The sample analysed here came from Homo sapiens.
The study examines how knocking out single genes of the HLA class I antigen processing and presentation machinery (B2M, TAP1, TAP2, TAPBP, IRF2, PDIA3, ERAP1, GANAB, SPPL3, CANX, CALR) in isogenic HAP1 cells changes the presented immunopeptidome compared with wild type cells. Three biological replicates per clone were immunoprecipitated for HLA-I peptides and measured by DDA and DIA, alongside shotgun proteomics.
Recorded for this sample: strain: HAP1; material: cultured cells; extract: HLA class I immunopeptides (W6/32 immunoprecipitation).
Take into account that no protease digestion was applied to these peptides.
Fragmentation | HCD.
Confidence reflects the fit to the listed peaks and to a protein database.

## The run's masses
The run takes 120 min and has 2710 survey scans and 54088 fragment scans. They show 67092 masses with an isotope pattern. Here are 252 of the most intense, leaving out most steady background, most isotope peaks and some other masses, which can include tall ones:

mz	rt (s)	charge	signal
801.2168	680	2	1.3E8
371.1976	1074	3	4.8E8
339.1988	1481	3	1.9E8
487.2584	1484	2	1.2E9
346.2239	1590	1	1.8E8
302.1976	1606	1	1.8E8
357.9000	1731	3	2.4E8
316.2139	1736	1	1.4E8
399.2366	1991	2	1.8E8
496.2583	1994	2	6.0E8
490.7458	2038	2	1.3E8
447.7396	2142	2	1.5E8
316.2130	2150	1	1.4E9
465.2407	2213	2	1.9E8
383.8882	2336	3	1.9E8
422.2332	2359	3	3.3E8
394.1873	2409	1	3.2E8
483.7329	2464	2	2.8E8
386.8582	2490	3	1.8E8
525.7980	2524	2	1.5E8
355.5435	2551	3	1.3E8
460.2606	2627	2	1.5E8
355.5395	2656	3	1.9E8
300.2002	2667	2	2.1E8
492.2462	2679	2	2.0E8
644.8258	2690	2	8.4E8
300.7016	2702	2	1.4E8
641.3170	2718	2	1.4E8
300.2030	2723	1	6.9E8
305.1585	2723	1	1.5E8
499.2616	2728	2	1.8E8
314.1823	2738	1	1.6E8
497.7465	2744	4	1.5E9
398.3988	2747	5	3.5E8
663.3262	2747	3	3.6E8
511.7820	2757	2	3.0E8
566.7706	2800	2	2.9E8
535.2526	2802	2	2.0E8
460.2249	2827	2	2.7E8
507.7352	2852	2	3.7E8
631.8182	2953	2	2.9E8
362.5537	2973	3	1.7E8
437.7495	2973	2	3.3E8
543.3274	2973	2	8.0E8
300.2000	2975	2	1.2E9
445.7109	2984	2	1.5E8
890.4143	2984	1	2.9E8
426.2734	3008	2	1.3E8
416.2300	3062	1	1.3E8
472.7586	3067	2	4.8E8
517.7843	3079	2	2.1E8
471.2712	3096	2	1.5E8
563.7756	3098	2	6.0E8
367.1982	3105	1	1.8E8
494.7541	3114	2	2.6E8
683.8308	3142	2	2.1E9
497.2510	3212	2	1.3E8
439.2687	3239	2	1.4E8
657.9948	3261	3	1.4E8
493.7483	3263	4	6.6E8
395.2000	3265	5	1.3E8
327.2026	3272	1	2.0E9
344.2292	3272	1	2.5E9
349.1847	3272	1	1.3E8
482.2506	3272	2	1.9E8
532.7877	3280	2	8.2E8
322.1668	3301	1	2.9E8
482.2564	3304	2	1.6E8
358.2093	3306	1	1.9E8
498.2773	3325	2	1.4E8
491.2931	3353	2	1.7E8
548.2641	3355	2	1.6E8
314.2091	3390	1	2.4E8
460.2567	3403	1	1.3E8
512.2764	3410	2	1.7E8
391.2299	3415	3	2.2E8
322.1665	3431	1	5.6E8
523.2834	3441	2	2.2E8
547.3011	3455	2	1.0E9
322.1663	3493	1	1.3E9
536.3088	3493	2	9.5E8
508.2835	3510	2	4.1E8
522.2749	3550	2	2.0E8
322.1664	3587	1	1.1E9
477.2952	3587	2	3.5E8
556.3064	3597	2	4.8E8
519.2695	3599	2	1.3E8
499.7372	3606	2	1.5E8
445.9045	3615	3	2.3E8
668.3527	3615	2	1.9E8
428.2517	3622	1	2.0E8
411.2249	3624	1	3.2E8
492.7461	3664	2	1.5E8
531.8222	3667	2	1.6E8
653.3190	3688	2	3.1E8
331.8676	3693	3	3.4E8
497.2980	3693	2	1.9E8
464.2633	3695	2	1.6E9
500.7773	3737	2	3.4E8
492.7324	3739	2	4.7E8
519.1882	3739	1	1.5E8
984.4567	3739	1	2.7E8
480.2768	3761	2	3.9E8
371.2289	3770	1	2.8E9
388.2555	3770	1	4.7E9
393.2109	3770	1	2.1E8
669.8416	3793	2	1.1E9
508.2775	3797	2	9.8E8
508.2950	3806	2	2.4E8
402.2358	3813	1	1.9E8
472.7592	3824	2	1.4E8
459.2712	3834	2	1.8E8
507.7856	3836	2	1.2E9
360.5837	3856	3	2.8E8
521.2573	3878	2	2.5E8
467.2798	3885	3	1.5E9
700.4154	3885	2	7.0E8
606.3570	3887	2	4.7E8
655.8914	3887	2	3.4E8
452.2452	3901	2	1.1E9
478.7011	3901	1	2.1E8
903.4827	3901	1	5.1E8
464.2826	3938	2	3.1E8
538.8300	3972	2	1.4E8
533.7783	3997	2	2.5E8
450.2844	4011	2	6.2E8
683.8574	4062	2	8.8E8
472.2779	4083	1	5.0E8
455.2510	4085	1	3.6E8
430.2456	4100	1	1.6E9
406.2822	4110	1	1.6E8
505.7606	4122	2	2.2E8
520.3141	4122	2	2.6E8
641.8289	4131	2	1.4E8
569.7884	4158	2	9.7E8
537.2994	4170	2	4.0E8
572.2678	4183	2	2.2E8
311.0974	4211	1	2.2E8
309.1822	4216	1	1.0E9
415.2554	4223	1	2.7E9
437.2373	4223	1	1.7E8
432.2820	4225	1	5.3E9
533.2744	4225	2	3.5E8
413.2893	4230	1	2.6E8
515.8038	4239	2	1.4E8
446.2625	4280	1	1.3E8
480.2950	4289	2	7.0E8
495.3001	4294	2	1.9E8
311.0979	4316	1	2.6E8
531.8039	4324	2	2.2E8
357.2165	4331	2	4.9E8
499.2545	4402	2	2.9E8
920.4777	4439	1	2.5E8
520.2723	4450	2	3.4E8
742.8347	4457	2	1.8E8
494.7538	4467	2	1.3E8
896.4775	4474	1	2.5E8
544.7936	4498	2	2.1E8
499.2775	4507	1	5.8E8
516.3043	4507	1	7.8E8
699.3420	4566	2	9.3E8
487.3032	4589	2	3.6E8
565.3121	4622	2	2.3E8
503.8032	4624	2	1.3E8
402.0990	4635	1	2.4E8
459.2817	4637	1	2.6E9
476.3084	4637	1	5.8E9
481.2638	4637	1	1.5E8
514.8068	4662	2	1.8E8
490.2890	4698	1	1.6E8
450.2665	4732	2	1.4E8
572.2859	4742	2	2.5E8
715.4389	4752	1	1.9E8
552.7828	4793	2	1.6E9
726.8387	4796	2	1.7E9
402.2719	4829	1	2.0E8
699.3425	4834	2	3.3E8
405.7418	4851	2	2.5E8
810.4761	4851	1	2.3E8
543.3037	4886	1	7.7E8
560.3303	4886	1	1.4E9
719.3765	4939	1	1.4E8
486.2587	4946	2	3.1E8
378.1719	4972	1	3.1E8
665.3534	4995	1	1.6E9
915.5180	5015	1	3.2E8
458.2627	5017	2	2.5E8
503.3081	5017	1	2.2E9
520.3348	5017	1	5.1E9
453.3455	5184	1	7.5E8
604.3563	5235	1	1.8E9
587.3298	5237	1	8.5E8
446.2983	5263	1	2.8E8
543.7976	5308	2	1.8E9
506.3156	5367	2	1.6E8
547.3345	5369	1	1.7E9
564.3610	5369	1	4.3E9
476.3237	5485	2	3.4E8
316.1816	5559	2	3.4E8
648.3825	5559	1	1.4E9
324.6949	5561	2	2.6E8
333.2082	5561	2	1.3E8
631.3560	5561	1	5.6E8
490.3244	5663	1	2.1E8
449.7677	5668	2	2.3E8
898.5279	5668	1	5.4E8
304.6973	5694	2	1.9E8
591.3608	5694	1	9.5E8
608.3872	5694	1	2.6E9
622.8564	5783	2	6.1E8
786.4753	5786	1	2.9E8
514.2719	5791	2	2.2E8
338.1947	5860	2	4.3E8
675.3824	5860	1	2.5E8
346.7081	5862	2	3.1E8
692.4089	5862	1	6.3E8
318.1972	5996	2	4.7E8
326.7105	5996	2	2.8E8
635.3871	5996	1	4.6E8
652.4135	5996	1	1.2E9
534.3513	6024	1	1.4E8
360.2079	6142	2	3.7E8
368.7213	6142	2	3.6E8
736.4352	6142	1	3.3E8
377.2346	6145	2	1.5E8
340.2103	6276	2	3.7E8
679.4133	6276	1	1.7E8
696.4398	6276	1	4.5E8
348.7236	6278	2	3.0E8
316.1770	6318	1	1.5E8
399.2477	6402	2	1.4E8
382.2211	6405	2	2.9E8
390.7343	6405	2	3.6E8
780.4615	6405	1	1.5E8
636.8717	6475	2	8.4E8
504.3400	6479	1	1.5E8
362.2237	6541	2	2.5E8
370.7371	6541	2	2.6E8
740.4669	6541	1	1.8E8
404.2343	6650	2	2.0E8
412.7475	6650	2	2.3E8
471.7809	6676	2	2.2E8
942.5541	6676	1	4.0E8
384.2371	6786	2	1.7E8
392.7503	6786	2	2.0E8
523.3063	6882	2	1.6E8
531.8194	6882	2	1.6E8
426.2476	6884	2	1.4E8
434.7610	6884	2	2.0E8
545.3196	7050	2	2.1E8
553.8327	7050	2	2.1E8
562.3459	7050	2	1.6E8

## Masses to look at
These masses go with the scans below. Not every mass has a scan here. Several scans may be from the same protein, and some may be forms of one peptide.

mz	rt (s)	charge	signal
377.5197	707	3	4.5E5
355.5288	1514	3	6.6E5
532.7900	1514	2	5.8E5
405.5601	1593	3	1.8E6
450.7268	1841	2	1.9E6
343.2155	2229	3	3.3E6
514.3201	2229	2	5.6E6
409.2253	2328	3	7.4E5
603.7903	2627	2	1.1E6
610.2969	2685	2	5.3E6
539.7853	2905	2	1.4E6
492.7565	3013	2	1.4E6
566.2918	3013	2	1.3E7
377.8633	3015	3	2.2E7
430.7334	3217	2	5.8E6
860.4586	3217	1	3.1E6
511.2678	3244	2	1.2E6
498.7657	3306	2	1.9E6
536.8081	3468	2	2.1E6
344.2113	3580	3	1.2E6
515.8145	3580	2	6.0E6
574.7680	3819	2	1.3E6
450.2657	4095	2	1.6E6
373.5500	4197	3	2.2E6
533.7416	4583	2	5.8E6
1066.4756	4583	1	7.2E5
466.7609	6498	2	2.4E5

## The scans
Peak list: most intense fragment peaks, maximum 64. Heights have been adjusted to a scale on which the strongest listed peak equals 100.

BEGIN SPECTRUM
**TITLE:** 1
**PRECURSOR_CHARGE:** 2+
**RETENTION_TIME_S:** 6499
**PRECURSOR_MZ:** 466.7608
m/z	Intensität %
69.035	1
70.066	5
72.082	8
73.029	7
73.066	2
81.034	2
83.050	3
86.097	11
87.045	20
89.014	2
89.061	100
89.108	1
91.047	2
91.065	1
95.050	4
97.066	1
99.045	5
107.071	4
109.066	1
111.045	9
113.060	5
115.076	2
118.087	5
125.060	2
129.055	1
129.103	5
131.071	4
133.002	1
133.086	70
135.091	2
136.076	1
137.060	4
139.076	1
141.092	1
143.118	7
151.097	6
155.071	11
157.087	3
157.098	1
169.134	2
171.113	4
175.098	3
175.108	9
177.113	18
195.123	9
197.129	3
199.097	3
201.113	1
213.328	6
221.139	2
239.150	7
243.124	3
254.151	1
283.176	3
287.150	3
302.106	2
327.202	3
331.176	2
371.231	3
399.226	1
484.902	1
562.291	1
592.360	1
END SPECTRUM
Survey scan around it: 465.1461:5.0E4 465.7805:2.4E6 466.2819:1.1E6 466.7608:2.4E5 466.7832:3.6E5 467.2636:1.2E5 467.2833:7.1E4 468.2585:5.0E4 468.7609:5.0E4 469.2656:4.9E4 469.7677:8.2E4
Peptide: GLLDYPVGV - highly likely
Protein: Storkhead-box protein 1 (STOX1, Q6ZVD7)
Fragment matches: 118.087 [y1], 175.108 [y2], 371.231 [y4], 171.113 [b2], 399.226 [b4], 562.291 [b5], 157.098 [y2-H2O], 143.118 [a2], 70.066 [imm(P)], 72.082 [imm(V)], 86.097 [imm(L/I)], 136.076 [imm(Y)]

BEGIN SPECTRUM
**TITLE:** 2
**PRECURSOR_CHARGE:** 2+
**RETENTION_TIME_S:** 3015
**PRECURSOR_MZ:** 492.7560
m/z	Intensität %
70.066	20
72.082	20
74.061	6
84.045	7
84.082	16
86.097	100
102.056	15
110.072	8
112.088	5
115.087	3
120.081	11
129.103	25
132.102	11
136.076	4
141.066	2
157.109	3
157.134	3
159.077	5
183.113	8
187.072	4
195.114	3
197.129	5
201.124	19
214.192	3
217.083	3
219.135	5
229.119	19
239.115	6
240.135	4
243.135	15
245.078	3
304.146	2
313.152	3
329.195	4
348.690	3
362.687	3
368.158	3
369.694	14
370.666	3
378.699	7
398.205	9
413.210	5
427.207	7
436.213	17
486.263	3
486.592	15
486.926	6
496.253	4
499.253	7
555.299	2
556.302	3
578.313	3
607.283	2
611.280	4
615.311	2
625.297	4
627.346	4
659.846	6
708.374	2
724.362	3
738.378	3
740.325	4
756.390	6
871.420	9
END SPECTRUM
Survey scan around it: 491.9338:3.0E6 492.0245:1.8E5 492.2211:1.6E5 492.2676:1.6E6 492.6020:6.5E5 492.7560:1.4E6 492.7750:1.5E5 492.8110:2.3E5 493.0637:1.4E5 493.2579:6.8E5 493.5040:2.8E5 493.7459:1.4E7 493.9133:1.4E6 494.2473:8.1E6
Peptide: LDEKTHEL - almost certain
Protein: Pseudouridylate synthase PUS7L (PUS7L, Q9H0K6)
Fragment matches: 132.102 [y1], 398.205 [y3], 499.253 [y4], 627.346 [y5], 756.390 [y6], 378.699 [y6++], 871.420 [y7], 436.213 [y7++], 229.119 [b2], 724.362 [b6], 362.687 [b6++], 427.207 [b7++], 243.135 [y2-H2O], 738.378 [y6-H2O], 369.694 [y6-H2O++], 201.124 [a2], 217.083 [internal DE-CO], 239.115 [internal TH], 245.078 [internal DE], 368.158 [internal THE], 496.253 [internal EKTH], 74.061 [imm(T)], 84.045 [imm(E-H2O)], 84.082 [imm(K-NH3)], 86.097 [imm(L/I)], 102.056 [imm(E)], 110.072 [imm(H)]

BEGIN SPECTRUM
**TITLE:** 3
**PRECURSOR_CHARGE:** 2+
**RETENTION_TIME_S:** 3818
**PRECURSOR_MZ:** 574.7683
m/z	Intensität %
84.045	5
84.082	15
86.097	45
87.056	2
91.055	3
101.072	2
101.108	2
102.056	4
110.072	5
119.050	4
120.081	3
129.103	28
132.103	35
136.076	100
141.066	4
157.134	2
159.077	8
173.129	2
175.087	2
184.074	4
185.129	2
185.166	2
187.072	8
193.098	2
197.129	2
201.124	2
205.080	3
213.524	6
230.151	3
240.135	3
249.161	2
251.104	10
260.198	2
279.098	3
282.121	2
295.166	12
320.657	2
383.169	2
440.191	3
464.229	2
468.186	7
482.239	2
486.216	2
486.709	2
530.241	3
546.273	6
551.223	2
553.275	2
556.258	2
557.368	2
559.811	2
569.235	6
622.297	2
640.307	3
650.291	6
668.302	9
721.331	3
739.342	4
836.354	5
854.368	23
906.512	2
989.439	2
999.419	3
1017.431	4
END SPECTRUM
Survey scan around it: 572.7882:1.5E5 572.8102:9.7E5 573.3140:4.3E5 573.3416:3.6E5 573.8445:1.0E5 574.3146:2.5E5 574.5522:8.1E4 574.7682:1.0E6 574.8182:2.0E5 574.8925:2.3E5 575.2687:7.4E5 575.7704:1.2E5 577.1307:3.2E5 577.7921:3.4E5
Peptide: GESGHTVADYL - almost certain
Protein: Dual specificity tyrosine-phosphorylation-regulated kinase 1A (DYRK1A, Q13627)
Fragment matches: 132.103 [y1], 295.166 [y2], 187.072 [b2], 468.186 [b5], 569.235 [b6], 668.302 [b7], 739.342 [b8], 854.368 [b9], 1017.431 [b10], 551.223 [b6-H2O], 650.291 [b7-H2O], 721.331 [b8-H2O], 836.354 [b9-H2O], 999.419 [b10-H2O], 159.077 [a2], 440.191 [a5], 640.307 [a7], 989.439 [a10], 173.129 [internal TV-CO], 201.124 [internal TV], 251.104 [internal DY-CO], 279.098 [internal DY], 282.121 [internal SGH], 383.169 [internal SGHT], 84.045 [imm(E-H2O)], 86.097 [imm(L/I)], 102.056 [imm(E)], 110.072 [imm(H)], 136.076 [imm(Y)]

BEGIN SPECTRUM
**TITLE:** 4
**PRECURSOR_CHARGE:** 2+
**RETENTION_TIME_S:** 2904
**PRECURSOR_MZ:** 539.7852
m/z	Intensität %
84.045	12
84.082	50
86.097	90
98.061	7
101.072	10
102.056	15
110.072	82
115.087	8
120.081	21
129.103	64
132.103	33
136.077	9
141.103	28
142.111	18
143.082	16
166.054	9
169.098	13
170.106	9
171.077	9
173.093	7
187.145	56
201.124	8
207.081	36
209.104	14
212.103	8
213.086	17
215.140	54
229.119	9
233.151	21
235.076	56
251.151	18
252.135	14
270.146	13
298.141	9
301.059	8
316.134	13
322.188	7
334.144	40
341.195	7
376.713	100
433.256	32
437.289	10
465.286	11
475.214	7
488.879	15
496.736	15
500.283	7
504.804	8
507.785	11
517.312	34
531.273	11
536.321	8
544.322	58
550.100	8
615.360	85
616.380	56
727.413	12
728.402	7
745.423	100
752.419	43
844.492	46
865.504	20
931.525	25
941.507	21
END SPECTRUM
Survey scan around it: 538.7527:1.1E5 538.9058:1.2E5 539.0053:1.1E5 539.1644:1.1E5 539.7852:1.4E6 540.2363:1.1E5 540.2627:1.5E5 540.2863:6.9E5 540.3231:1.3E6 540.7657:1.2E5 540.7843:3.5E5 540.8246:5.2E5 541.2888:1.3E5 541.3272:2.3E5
Peptide: M(ox)SVEVRQTL - almost certain
Protein: Fatty acid synthase (FASN, P49327)
Fragment matches: 132.103 [y1], 233.151 [y2], 517.312 [y4], 616.380 [y5], 745.423 [y6], 844.492 [y7], 931.525 [y8], 235.076 [b2], 334.144 [b3], 215.140 [y2-H2O], 500.283 [y4-NH3], 727.413 [y6-H2O], 728.402 [y6-NH3], 171.077 [b2-CH4SO], 270.146 [b3-CH4SO], 316.134 [b3-H2O], 207.081 [a2], 507.785 [precursor-CH4SO++], 531.273 [precursor-NH3++], 84.045 [imm(E-H2O)], 86.097 [imm(L/I)], 101.072 [imm(Q)], 102.056 [imm(E)]
Looks chimeric with: TLLHAGGLARA (2+, m/z 540.32): 465.286 [b4], 536.321 [b5], 544.322 [y6], 615.360 [y7], 752.419 [y8], 865.504 [y9]

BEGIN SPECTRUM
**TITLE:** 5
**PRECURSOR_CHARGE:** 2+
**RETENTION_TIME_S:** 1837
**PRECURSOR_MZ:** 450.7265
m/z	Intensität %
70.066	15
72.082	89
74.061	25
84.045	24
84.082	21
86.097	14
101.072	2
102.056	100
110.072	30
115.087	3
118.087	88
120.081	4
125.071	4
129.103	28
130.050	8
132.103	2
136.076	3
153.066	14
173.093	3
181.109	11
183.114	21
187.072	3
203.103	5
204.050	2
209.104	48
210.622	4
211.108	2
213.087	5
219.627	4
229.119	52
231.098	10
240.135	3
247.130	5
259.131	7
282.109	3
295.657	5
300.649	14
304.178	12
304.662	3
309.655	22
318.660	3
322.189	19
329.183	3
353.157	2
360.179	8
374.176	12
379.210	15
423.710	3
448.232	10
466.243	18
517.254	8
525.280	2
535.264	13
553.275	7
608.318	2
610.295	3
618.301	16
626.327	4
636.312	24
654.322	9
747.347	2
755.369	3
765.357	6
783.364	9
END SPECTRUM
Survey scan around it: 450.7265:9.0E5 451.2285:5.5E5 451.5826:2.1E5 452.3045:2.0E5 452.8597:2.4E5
Peptide: HAIGSSTEV - almost certain
Protein: Zinc finger MYM-type protein 1 (ZMYM1, Q5SVZ6)
Fragment matches: 118.087 [y1], 247.130 [y2], 209.104 [b2], 322.189 [b3], 379.210 [b4], 466.243 [b5], 553.275 [b6], 654.322 [b7], 783.364 [b8], 229.119 [y2-H2O], 304.178 [b3-H2O], 448.232 [b5-H2O], 535.264 [b6-H2O], 636.312 [b7-H2O], 318.660 [b7-H2O++], 765.357 [b8-H2O], 181.109 [a2], 525.280 [a6], 626.327 [a7], 755.369 [a8], 203.103 [internal TE-CO], 213.087 [internal TE-H2O], 231.098 [internal TE], 329.183 [internal AIGS], 72.082 [imm(V)], 74.061 [imm(T)], 84.045 [imm(E-H2O)], 86.097 [imm(L/I)], 102.056 [imm(E)], 110.072 [imm(H)]

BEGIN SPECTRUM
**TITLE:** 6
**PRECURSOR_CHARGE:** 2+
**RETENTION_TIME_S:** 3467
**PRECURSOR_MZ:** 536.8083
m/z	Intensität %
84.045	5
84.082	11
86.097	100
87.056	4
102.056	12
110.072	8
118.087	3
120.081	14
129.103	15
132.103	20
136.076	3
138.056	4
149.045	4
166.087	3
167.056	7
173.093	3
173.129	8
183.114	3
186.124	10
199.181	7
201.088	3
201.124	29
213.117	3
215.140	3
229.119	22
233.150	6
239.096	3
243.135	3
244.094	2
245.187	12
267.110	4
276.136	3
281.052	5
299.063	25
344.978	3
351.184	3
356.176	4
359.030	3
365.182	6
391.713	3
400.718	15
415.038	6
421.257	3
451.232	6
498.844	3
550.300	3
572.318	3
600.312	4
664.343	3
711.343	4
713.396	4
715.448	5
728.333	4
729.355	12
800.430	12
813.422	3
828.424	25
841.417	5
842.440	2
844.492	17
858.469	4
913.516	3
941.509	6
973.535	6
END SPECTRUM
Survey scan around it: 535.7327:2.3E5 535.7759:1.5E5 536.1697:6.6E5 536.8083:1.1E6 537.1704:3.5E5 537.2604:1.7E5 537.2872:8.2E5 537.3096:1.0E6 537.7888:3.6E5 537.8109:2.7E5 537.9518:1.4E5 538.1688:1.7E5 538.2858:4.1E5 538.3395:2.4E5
Peptide: VEEQRSVIL - almost certain
Protein: Oxysterol-binding protein-related protein 11 (OSBPL11, Q9BXB4)
Fragment matches: 132.103 [y1], 245.187 [y2], 715.448 [y6], 844.492 [y7], 973.535 [y8], 229.119 [b2], 729.355 [b6], 365.182 [b6++], 828.424 [b7], 941.509 [b8], 711.343 [b6-H2O], 356.176 [b6-H2O++], 201.124 [a2], 800.430 [a7], 913.516 [a8], 84.045 [imm(E-H2O)], 86.097 [imm(L/I)], 102.056 [imm(E)]

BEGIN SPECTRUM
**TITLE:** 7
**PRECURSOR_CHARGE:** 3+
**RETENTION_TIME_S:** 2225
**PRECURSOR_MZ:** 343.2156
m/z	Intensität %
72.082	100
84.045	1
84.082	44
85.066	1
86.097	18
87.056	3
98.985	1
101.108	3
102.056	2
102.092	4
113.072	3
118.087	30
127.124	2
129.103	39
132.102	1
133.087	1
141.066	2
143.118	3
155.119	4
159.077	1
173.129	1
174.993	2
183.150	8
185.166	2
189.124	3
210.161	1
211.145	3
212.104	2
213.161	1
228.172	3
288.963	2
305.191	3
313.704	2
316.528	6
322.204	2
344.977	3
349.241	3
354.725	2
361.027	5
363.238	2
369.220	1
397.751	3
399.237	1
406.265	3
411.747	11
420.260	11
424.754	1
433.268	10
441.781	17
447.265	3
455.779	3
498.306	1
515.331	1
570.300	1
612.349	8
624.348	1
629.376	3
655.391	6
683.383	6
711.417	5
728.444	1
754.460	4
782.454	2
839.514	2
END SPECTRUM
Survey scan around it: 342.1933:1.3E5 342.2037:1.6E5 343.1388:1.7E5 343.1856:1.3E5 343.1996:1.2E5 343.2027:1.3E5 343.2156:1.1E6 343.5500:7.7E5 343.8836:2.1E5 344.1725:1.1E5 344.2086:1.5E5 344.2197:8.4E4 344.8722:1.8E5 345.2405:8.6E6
Peptide: KVLERVNAV - almost certain
Protein: Proteasome activator complex subunit 2 (PSME2, Q9UL46)
Fragment matches: 118.087 [y1], 189.124 [y2], 228.172 [b2], 313.704 [b5++], 363.238 [b6++], 839.514 [b7], 420.260 [b7++], 455.779 [b8++], 782.454 [y7-H2O], 210.161 [b2-H2O], 211.145 [b2-NH3], 305.191 [b5-NH3++], 354.725 [b6-NH3++], 411.747 [b7-NH3++], 447.265 [b8-NH3++], 101.108 [a1], 185.166 [internal VL-CO], 213.161 [internal VL], 399.237 [internal LER], 498.306 [internal VLER], 72.082 [imm(V)], 84.045 [imm(E-H2O)], 84.082 [imm(K-NH3)], 86.097 [imm(L/I)], 87.056 [imm(N)], 102.056 [imm(E)]

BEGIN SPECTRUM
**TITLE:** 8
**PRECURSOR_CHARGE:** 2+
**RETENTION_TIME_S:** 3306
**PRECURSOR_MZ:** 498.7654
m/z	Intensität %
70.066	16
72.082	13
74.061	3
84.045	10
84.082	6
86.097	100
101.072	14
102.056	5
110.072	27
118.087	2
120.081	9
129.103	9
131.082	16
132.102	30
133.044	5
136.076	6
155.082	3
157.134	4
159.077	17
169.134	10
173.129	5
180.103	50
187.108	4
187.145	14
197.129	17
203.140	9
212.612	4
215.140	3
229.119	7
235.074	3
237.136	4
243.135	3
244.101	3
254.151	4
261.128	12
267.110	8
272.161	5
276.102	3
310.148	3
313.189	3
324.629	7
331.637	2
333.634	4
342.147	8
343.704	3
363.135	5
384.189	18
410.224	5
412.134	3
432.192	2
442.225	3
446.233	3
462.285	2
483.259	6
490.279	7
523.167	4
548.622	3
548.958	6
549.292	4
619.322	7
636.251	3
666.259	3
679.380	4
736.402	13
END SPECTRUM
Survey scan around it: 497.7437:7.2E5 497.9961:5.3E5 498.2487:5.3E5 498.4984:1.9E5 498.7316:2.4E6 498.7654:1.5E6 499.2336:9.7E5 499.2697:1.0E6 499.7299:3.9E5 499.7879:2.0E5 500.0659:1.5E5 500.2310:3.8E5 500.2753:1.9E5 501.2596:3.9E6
Peptide: LM(ox)GPVVHEV - almost certain
Protein: Pericentrin (PCNT, O95613)
Fragment matches: 118.087 [y1], 384.189 [y3], 483.259 [y4], 679.380 [y6], 736.402 [y7], 442.225 [y8++], 261.128 [b2], 229.119 [y2-H2O], 410.224 [y8-CH4SO++], 197.129 [b2-CH4SO], 254.151 [b3-CH4SO], 70.066 [imm(P)], 72.082 [imm(V)], 84.045 [imm(E-H2O)], 86.097 [imm(L/I)], 102.056 [imm(E)], 110.072 [imm(H)]

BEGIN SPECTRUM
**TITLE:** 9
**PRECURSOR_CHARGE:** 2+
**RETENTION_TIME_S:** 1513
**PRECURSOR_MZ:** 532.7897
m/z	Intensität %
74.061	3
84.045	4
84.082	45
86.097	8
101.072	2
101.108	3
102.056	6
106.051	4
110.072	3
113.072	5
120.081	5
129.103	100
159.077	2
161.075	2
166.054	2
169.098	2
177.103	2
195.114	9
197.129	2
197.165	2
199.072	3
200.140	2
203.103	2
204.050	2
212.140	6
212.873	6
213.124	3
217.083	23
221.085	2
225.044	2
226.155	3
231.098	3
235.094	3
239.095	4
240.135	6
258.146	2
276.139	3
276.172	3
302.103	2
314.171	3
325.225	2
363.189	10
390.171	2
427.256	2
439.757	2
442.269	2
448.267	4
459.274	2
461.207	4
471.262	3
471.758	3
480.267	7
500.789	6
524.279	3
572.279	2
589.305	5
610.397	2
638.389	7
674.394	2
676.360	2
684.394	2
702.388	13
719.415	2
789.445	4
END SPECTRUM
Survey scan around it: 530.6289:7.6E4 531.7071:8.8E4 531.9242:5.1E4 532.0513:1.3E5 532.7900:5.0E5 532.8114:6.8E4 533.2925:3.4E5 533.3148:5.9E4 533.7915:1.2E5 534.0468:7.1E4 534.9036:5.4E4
Peptide: KM(ox)IEAIKES - almost certain
Protein: FACT complex subunit SPT16 (SUPT16H, Q9Y5B9)
Fragment matches: 106.051 [y1], 235.094 [y2], 363.189 [y3], 676.360 [y6], 789.445 [y7], 276.139 [b2], 589.305 [b5], 702.388 [b6], 480.267 [b8++], 217.083 [y2-H2O], 212.140 [b2-CH4SO], 325.225 [b3-CH4SO], 572.279 [b5-NH3], 638.389 [b6-CH4SO], 471.262 [b8-H2O++], 471.758 [b8-NH3++], 101.108 [a1], 674.394 [a6], 500.789 [precursor-CH4SO++], 524.279 [precursor-NH3++], 314.171 [internal IEA], 390.171 [internal M(ox)IE], 427.256 [internal IEAI], 442.269 [internal EAIK], 461.207 [internal M(ox)IEA], 84.045 [imm(E-H2O)], 84.082 [imm(K-NH3)], 86.097 [imm(L/I)], 102.056 [imm(E)]

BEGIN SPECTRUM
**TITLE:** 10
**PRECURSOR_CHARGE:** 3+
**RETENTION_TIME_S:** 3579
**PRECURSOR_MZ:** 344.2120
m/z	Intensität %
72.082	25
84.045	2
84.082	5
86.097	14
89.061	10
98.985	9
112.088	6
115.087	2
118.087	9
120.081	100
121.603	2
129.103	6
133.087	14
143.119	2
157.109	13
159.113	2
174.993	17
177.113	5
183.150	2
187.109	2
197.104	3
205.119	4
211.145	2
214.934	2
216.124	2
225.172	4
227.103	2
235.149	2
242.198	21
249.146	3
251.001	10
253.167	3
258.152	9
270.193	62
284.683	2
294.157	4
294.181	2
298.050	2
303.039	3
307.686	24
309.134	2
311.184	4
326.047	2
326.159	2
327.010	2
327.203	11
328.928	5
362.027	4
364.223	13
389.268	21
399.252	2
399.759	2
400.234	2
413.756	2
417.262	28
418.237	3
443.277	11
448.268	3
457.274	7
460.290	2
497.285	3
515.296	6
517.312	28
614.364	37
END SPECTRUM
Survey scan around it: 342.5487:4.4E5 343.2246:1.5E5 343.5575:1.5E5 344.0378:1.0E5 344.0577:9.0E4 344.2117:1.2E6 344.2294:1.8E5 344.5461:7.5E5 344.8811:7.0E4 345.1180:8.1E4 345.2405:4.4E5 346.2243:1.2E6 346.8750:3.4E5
Peptide: RLFPGRVSV - almost certain
Protein: Radical S-adenosyl methionine domain-containing protein 1, mitochondrial (RSAD1, Q9HA92)
Fragment matches: 118.087 [y1], 205.119 [y2], 460.290 [y4], 517.312 [y5], 614.364 [y6], 307.686 [y6++], 270.193 [b2], 417.262 [b3], 364.223 [b6++], 413.756 [b7++], 457.274 [b8++], 187.109 [y2-H2O], 253.167 [b2-NH3], 399.252 [b3-H2O], 400.234 [b3-NH3], 497.285 [b4-NH3], 249.146 [b4-NH3++], 448.268 [b8-H2O++], 242.198 [a2], 389.268 [a3], 311.184 [internal PGR], 72.082 [imm(V)], 86.097 [imm(L/I)], 112.088 [imm(R-NH3)], 120.081 [imm(F)]

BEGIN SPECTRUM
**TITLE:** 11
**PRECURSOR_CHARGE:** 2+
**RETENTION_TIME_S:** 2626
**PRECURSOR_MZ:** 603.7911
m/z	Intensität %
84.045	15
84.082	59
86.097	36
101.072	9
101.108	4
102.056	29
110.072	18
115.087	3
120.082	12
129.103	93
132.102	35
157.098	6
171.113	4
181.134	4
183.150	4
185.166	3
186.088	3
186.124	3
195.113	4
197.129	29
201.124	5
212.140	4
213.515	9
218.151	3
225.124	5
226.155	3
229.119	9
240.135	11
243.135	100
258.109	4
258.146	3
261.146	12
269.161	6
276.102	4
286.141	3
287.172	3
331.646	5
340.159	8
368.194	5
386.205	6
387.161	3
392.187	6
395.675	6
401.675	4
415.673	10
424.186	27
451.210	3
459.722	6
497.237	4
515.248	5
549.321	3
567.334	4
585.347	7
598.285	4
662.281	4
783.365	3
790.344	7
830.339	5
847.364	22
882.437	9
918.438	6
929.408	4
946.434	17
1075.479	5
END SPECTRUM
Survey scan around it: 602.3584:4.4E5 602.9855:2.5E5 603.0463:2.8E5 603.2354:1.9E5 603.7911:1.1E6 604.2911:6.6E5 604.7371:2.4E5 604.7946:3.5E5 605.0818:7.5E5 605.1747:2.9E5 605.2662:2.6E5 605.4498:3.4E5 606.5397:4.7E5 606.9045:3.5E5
Peptide: KEQEM(ox)QGVEL - almost certain
Protein: Pericentrin (PCNT, O95613)
Fragment matches: 132.102 [y1], 261.146 [y2], 258.146 [b2], 386.205 [b3], 515.248 [b4], 662.281 [b5], 331.646 [b5++], 790.344 [b6], 395.675 [b6++], 847.364 [b7], 424.186 [b7++], 946.434 [b8], 1075.479 [b9], 243.135 [y2-H2O], 240.135 [b2-H2O], 368.194 [b3-H2O], 497.237 [b4-H2O], 598.285 [b5-CH4SO], 387.161 [b6-NH3++], 783.365 [b7-CH4SO], 830.339 [b7-NH3], 415.673 [b7-NH3++], 882.437 [b8-CH4SO], 929.408 [b8-NH3], 101.108 [a1], 918.438 [a8], 129.103 [internal GV-CO], 157.098 [internal GV], 186.088 [internal QG], 201.124 [internal VE-CO], 229.119 [internal VE], 258.109 [internal EQ], 276.102 [internal M(ox)Q], 286.141 [internal GVE], 84.045 [imm(E-H2O)], 84.082 [imm(K-NH3)], 86.097 [imm(L/I)], 101.072 [imm(Q)], 102.056 [imm(E)]

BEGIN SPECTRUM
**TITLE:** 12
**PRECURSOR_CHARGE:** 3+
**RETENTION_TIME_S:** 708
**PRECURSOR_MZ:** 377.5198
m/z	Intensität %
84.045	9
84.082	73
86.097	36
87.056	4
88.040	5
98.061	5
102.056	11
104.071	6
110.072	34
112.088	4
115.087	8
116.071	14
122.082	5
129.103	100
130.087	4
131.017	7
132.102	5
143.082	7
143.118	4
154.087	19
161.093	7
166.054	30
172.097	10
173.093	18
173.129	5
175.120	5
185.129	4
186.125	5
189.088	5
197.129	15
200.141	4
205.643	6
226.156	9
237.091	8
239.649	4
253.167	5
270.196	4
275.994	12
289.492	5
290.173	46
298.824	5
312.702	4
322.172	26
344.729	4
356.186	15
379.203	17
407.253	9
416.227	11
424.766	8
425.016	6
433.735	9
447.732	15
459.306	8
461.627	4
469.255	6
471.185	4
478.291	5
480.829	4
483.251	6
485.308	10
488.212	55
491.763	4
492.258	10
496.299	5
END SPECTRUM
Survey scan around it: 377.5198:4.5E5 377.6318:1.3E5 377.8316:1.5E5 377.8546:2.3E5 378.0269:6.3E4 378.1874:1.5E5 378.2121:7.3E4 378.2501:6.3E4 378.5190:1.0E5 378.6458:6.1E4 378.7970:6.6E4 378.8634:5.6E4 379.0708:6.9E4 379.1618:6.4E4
Peptide: RESDLRHAM(ox) - almost certain
Protein: Ribonuclease 3 (DROSHA, Q9NRR4)
Fragment matches: 166.054 [y1], 237.091 [y2], 322.172 [y5++], 488.212 [b4], 379.203 [b6++], 447.732 [b7++], 483.251 [b8++], 173.093 [y2-CH4SO], 290.173 [y5-CH4SO++], 471.185 [b4-NH3], 356.186 [precursor-CH4SO+++], 407.253 [internal LRH], 478.291 [internal LRHA], 84.045 [imm(E-H2O)], 86.097 [imm(L/I)], 88.040 [imm(D)], 102.056 [imm(E)], 110.072 [imm(H)], 112.088 [imm(R-NH3)]

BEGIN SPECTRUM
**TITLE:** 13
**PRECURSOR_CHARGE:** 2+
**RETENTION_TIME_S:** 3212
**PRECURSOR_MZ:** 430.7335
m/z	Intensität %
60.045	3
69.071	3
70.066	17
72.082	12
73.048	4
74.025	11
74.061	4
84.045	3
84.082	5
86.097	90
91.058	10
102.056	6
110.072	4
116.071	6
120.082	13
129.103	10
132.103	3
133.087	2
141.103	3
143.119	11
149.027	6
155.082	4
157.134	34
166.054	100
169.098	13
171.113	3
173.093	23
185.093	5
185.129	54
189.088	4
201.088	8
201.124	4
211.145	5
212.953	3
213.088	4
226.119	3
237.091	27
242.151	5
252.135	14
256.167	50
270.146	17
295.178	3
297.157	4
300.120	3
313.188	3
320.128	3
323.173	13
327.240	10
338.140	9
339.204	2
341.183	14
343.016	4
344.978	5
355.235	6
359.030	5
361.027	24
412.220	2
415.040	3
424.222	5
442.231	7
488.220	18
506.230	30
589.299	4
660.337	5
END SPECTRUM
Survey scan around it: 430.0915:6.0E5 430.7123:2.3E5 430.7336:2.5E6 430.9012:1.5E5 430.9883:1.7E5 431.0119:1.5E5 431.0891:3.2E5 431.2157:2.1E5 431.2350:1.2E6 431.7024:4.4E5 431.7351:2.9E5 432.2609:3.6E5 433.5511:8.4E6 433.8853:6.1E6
Peptide: IAAVPATAM(ox) - almost certain
Protein: Fatty acid synthase (FASN, P49327)
Fragment matches: 166.054 [y1], 237.091 [y2], 338.140 [y3], 506.230 [y5], 185.129 [b2], 256.167 [b3], 355.235 [b4], 102.056 [y1-CH4SO], 173.093 [y2-CH4SO], 320.128 [y3-H2O], 442.231 [y5-CH4SO], 488.220 [y5-H2O], 157.134 [a2], 327.240 [a4], 141.103 [internal PA-CO], 143.119 [internal AV-CO], 169.098 [internal PA], 171.113 [internal AV], 242.151 [internal AAV], 252.135 [internal PAT-H2O], 270.146 [internal PAT], 339.204 [internal AAVP], 341.183 [internal PATA], 70.066 [imm(P)], 72.082 [imm(V)], 74.061 [imm(T)], 86.097 [imm(L/I)]

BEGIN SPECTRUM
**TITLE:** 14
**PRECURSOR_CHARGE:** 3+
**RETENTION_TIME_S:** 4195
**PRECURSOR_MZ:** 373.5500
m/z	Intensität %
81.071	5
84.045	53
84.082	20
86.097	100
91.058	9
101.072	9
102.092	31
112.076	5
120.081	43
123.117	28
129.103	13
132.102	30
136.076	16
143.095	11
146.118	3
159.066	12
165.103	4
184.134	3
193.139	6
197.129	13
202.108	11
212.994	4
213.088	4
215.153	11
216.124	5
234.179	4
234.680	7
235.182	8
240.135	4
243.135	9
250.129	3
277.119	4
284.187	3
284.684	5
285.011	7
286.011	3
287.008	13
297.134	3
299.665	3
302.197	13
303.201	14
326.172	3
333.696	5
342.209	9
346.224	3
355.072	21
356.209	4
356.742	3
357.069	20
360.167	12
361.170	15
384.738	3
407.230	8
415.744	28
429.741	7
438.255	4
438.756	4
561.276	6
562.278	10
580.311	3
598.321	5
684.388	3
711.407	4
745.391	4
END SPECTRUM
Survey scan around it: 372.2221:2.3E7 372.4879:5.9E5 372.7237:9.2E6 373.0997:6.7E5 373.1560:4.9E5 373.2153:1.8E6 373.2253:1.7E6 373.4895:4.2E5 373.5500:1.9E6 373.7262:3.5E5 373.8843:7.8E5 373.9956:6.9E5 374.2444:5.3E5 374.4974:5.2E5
Peptide: FLIFTAFFI - highly likely
Protein: Zinc transporter 7 (SLC30A7, Q8NEW0)
Fragment matches: 132.102 [y1], 598.321 [y5], 745.391 [y6], 580.311 [y5-H2O], 86.097 [imm(L/I)], 120.081 [imm(F)]

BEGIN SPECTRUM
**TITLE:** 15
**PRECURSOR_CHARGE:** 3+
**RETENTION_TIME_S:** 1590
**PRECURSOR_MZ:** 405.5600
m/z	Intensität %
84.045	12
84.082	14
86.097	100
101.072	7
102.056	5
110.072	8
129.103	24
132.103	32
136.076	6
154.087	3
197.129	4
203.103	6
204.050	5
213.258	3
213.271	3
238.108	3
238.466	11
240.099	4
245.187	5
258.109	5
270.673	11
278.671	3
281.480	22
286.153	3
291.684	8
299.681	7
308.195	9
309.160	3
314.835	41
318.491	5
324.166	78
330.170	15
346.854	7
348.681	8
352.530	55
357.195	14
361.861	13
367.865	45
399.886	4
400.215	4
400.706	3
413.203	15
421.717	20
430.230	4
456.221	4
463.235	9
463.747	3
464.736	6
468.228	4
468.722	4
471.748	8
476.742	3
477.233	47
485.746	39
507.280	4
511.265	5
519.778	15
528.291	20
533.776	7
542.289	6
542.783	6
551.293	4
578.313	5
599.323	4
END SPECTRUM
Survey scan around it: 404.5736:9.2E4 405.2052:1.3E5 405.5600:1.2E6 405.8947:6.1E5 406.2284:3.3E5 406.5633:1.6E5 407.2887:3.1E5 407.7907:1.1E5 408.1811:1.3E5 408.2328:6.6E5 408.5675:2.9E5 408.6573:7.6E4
Peptide: RERRDEQIL - almost certain
Protein: Chromatin assembly factor 1 subunit A (CHAF1A, Q13111)
Fragment matches: 132.103 [y1], 245.187 [y2], 286.153 [b2], 299.681 [b4++], 357.195 [b5++], 421.717 [b6++], 485.746 [b7++], 542.289 [b8++], 348.681 [b5-NH3++], 413.203 [b6-NH3++], 476.742 [b7-H2O++], 477.233 [b7-NH3++], 533.776 [b8-NH3++], 399.886 [precursor-NH3+++], 84.045 [imm(E-H2O)], 86.097 [imm(L/I)], 101.072 [imm(Q)], 102.056 [imm(E)]

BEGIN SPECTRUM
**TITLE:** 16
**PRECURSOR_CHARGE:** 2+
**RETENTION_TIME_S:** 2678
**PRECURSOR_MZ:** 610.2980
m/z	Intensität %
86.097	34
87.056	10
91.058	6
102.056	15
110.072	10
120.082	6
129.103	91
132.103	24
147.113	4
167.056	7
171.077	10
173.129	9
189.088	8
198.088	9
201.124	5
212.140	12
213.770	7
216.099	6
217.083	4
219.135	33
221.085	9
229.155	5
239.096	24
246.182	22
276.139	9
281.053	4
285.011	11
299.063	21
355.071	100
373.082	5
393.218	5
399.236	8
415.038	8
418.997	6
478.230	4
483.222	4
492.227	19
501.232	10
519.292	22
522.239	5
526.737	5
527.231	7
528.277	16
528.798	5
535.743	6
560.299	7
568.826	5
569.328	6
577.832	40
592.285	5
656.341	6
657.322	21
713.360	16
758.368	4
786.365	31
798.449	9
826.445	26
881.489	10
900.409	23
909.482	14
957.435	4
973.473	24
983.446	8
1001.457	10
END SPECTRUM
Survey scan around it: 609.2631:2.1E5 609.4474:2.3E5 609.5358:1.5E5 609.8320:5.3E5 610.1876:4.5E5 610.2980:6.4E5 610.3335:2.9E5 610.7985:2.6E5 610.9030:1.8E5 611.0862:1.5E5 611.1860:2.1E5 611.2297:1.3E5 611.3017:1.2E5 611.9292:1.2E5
Peptide: RELEEENTSL - almost certain
Protein: Pericentrin (PCNT, O95613)
Fragment matches: 132.103 [y1], 219.135 [y2], 399.236 [b3], 528.277 [b4], 657.322 [b5], 786.365 [b6], 900.409 [b7], 1001.457 [b8], 501.232 [b8++], 201.124 [y2-H2O], 983.446 [b8-H2O], 492.227 [b8-H2O++], 535.743 [b9-H2O++], 758.368 [a6], 86.097 [imm(L/I)], 87.056 [imm(N)], 102.056 [imm(E)]

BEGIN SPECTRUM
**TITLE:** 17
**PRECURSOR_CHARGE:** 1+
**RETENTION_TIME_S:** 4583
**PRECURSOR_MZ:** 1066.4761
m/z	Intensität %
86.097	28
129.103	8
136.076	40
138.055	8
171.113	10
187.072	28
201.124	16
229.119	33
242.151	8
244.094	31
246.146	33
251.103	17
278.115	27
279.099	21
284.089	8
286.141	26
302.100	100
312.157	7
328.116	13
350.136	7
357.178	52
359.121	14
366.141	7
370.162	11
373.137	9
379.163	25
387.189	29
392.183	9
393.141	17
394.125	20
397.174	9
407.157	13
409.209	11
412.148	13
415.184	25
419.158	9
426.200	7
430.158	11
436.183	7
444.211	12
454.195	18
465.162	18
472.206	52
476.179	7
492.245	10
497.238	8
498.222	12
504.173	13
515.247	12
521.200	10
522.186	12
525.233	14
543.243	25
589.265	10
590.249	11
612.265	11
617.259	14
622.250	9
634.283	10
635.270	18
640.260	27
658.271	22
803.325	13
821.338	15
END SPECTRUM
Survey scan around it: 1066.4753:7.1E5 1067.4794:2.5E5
Peptide: GEDLGADYNL - almost certain
Protein: Fatty acid synthase (FASN, P49327)
Fragment matches: 246.146 [y2], 409.209 [y3], 187.072 [b2], 302.100 [b3], 415.184 [b4], 472.206 [b5], 543.243 [b6], 658.271 [b7], 821.338 [b8], 634.283 [y6-H2O], 635.270 [y6-NH3], 454.195 [b5-H2O], 525.233 [b6-H2O], 640.260 [b7-H2O], 803.325 [b8-H2O], 387.189 [a4], 444.211 [a5], 515.247 [a6], 171.113 [internal LG], 201.124 [internal DL-CO], 229.119 [internal DL], 242.151 [internal LGA], 244.094 [internal GAD], 251.103 [internal DY-CO], 278.115 [internal YN], 279.099 [internal DY], 286.141 [internal DLG], 350.136 [internal ADY], 357.178 [internal DLGA], 393.141 [internal DYN], 407.157 [internal GADY], 86.097 [imm(L/I)], 136.076 [imm(Y)]

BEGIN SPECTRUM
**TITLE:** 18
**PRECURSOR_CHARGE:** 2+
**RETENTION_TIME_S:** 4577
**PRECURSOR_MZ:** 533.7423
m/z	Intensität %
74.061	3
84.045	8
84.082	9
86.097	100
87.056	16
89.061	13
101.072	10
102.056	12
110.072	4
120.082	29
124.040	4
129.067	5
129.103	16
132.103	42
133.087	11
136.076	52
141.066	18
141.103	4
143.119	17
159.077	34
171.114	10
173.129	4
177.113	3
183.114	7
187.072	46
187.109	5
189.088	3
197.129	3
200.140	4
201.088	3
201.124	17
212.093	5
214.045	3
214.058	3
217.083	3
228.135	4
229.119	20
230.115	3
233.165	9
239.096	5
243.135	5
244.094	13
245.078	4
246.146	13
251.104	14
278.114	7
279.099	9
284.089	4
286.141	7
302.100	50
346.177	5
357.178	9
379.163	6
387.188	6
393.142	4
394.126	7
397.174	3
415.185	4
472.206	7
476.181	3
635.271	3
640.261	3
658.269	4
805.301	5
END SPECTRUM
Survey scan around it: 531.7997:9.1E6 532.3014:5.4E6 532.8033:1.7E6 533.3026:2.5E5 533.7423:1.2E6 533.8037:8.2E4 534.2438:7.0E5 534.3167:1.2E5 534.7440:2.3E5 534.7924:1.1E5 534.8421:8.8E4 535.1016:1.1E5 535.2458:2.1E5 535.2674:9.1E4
The same neutral mass as scan 17, at another charge and at about the same time. Recurring here: scan 17's b2, b3, b4, b5, b7 and y2.
Peptide: GEDLGADYNL - almost certain
Protein: Fatty acid synthase (FASN, P49327)
Fragment matches: 132.103 [y1], 246.146 [y2], 187.072 [b2], 302.100 [b3], 415.185 [b4], 472.206 [b5], 658.269 [b7], 228.135 [y2-H2O], 229.119 [y2-NH3], 635.271 [y6-NH3], 284.089 [b3-H2O], 397.174 [b4-H2O], 640.261 [b7-H2O], 159.077 [a2], 387.188 [a4], 101.072 [internal GA-CO], 129.067 [internal GA], 143.119 [internal LG-CO], 171.114 [internal LG], 217.083 [internal ED-CO], 244.094 [internal GAD], 245.078 [internal ED], 251.104 [internal DY-CO], 278.114 [internal YN], 279.099 [internal DY], 286.141 [internal DLG], 357.178 [internal DLGA], 393.142 [internal DYN], 84.045 [imm(E-H2O)], 86.097 [imm(L/I)], 87.056 [imm(N)], 102.056 [imm(E)], 136.076 [imm(Y)]

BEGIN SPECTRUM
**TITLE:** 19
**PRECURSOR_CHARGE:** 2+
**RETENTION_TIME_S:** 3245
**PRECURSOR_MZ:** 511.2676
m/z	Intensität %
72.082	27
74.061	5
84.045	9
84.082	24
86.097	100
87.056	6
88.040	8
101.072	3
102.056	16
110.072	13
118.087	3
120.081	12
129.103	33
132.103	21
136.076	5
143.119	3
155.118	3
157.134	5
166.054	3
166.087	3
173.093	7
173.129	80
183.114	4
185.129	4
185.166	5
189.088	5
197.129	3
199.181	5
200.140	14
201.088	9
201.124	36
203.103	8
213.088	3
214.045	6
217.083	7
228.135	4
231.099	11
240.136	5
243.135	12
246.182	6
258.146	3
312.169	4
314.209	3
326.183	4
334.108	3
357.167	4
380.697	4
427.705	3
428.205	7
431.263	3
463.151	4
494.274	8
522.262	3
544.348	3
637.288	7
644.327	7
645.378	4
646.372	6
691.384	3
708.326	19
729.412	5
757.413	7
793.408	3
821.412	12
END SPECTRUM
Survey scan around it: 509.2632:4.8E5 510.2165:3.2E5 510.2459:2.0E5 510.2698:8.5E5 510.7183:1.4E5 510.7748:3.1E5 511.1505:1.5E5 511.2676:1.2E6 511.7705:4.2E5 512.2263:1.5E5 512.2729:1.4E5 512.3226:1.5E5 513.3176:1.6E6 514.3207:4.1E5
Peptide: SLIADM(ox)EKV - almost certain
Protein: Tigger transposable element-derived protein 1 (TIGD1, Q96MW7)
Fragment matches: 118.087 [y1], 246.182 [y2], 522.262 [y4], 637.288 [y5], 708.326 [y6], 821.412 [y7], 201.124 [b2], 314.209 [b3], 644.327 [y6-CH4SO], 757.413 [y7-CH4SO], 183.114 [b2-H2O], 173.129 [a2], 157.134 [internal IA-CO], 185.129 [internal IA], 240.136 [internal EK-H2O], 258.146 [internal EK], 334.108 [internal ADM(ox)], 463.151 [internal ADM(ox)E], 72.082 [imm(V)], 84.045 [imm(E-H2O)], 84.082 [imm(K-NH3)], 86.097 [imm(L/I)], 88.040 [imm(D)], 102.056 [imm(E)]

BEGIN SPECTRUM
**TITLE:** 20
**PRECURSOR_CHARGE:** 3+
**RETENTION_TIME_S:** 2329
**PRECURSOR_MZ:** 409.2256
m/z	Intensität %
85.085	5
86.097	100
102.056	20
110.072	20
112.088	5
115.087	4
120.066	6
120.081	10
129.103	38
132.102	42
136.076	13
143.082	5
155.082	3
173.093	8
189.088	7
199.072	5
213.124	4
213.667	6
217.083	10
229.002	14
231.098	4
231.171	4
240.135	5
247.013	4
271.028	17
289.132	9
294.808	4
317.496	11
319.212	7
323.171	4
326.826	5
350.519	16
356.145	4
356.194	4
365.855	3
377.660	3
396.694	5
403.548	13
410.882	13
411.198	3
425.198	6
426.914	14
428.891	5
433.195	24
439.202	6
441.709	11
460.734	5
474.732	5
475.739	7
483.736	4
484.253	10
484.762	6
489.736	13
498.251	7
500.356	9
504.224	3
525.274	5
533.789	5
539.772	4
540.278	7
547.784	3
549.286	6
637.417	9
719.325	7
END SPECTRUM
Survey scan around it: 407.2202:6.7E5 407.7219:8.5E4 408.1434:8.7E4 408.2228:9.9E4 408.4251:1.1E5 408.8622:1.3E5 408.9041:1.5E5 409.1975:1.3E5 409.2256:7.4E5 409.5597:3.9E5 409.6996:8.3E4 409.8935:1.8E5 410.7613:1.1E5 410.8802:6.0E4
Peptide: KEDSEHRLVL - almost certain
Protein: Pericentrin (PCNT, O95613)
Fragment matches: 132.102 [y1], 231.171 [y2], 500.356 [y4], 637.417 [y5], 319.212 [y5++], 484.762 [y8++], 549.286 [y9++], 441.709 [b7++], 498.251 [b8++], 547.784 [b9++], 540.278 [y9-H2O++], 240.135 [b2-H2O], 356.145 [b3-NH3], 433.195 [b7-NH3++], 489.736 [b8-NH3++], 403.548 [precursor-NH3+++], 189.088 [internal SE-CO], 199.072 [internal SE-H2O], 217.083 [internal SE], 86.097 [imm(L/I)], 102.056 [imm(E)], 110.072 [imm(H)], 112.088 [imm(R-NH3)]

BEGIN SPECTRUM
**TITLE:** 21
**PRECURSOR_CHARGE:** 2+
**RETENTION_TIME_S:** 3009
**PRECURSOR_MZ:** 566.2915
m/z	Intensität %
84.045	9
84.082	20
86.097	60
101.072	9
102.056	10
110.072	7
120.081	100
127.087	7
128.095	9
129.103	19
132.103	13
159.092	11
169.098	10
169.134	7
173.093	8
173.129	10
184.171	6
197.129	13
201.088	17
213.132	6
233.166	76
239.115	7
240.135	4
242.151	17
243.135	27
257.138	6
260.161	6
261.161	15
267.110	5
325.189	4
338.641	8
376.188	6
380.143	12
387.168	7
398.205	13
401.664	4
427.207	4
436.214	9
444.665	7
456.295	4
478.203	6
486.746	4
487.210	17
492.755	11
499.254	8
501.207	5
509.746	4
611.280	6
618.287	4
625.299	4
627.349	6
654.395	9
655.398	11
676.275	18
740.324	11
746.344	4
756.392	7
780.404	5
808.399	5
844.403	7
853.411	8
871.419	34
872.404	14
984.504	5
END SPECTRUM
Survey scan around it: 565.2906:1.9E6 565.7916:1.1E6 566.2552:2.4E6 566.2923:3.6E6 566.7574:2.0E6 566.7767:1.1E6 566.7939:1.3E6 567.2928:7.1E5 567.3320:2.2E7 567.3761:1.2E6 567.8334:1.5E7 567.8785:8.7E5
Compared with scan 2, this peptide measures about 147.07 Da heavier. The peaks in common include scan 2's y1, y3, y4, y5 and y6. Shifted by that mass: scan 2's b2 to 376.188 (b3 here).
Peptide: FLDEKTHEL - almost certain
Protein: Pseudouridylate synthase PUS7L (PUS7L, Q9H0K6)
Fragment matches: 132.103 [y1], 398.205 [y3], 499.254 [y4], 627.349 [y5], 756.392 [y6], 984.504 [y8], 492.755 [y8++], 261.161 [b2], 376.188 [b3], 243.135 [y2-H2O], 233.166 [a2], 239.115 [internal TH], 267.110 [internal HE], 84.045 [imm(E-H2O)], 84.082 [imm(K-NH3)], 86.097 [imm(L/I)], 102.056 [imm(E)], 110.072 [imm(H)], 120.081 [imm(F)]

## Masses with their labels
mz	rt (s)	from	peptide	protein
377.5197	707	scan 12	RESDLRHAM(ox)	DROSHA
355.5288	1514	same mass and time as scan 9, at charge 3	KM(ox)IEAIKES	SUPT16H
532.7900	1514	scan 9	KM(ox)IEAIKES	SUPT16H
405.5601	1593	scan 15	RERRDEQIL	CHAF1A
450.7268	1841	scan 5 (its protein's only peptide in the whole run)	HAIGSSTEV	ZMYM1 (rests on one peptide)
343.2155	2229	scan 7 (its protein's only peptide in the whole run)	KVLERVNAV	PSME2 (rests on one peptide)
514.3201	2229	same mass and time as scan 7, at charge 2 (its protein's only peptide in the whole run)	KVLERVNAV	PSME2 (rests on one peptide)
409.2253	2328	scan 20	KEDSEHRLVL	PCNT
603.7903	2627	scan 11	KEQEM(ox)QGVEL	PCNT
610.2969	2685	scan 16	RELEEENTSL	PCNT
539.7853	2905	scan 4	M(ox)SVEVRQTL	FASN
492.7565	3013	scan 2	LDEKTHEL	PUS7L
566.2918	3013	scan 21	FLDEKTHEL	PUS7L
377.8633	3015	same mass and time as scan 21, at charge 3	FLDEKTHEL	PUS7L
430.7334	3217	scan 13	IAAVPATAM(ox)	FASN
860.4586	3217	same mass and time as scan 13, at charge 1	IAAVPATAM(ox)	FASN
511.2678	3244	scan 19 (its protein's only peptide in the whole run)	SLIADM(ox)EKV	TIGD1 (rests on one peptide)
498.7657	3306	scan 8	LM(ox)GPVVHEV	PCNT
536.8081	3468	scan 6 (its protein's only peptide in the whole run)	VEEQRSVIL	OSBPL11 (rests on one peptide)
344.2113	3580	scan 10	RLFPGRVSV	RSAD1
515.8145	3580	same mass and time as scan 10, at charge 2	RLFPGRVSV	RSAD1
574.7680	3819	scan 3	GESGHTVADYL	DYRK1A
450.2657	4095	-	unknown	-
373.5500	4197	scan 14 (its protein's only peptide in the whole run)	FLIFTAFFI	SLC30A7 (rests on one peptide)
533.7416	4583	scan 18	GEDLGADYNL	FASN
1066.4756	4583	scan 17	GEDLGADYNL	FASN
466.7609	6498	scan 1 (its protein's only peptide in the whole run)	GLLDYPVGV	STOX1 (rests on one peptide)

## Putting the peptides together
- Scans 2 and 21: 2 peptides of Pseudouridylate synthase PUS7L (PUS7L, Q9H0K6). These scans cover residues 128-136 of its 701 residues.
- Scans 4, 13, 17 and 18: 3 peptides of Fatty acid synthase (FASN, P49327). These scans cover residues 457-465, 2158-2166 and 2455-2464 of its 2511 residues.
- Scans 8, 11, 16 and 20: 4 peptides of Pericentrin (PCNT, O95613). These scans cover residues 1354-1363, 1695-1704, 1755-1763 and 2463-2472 of its 3336 residues.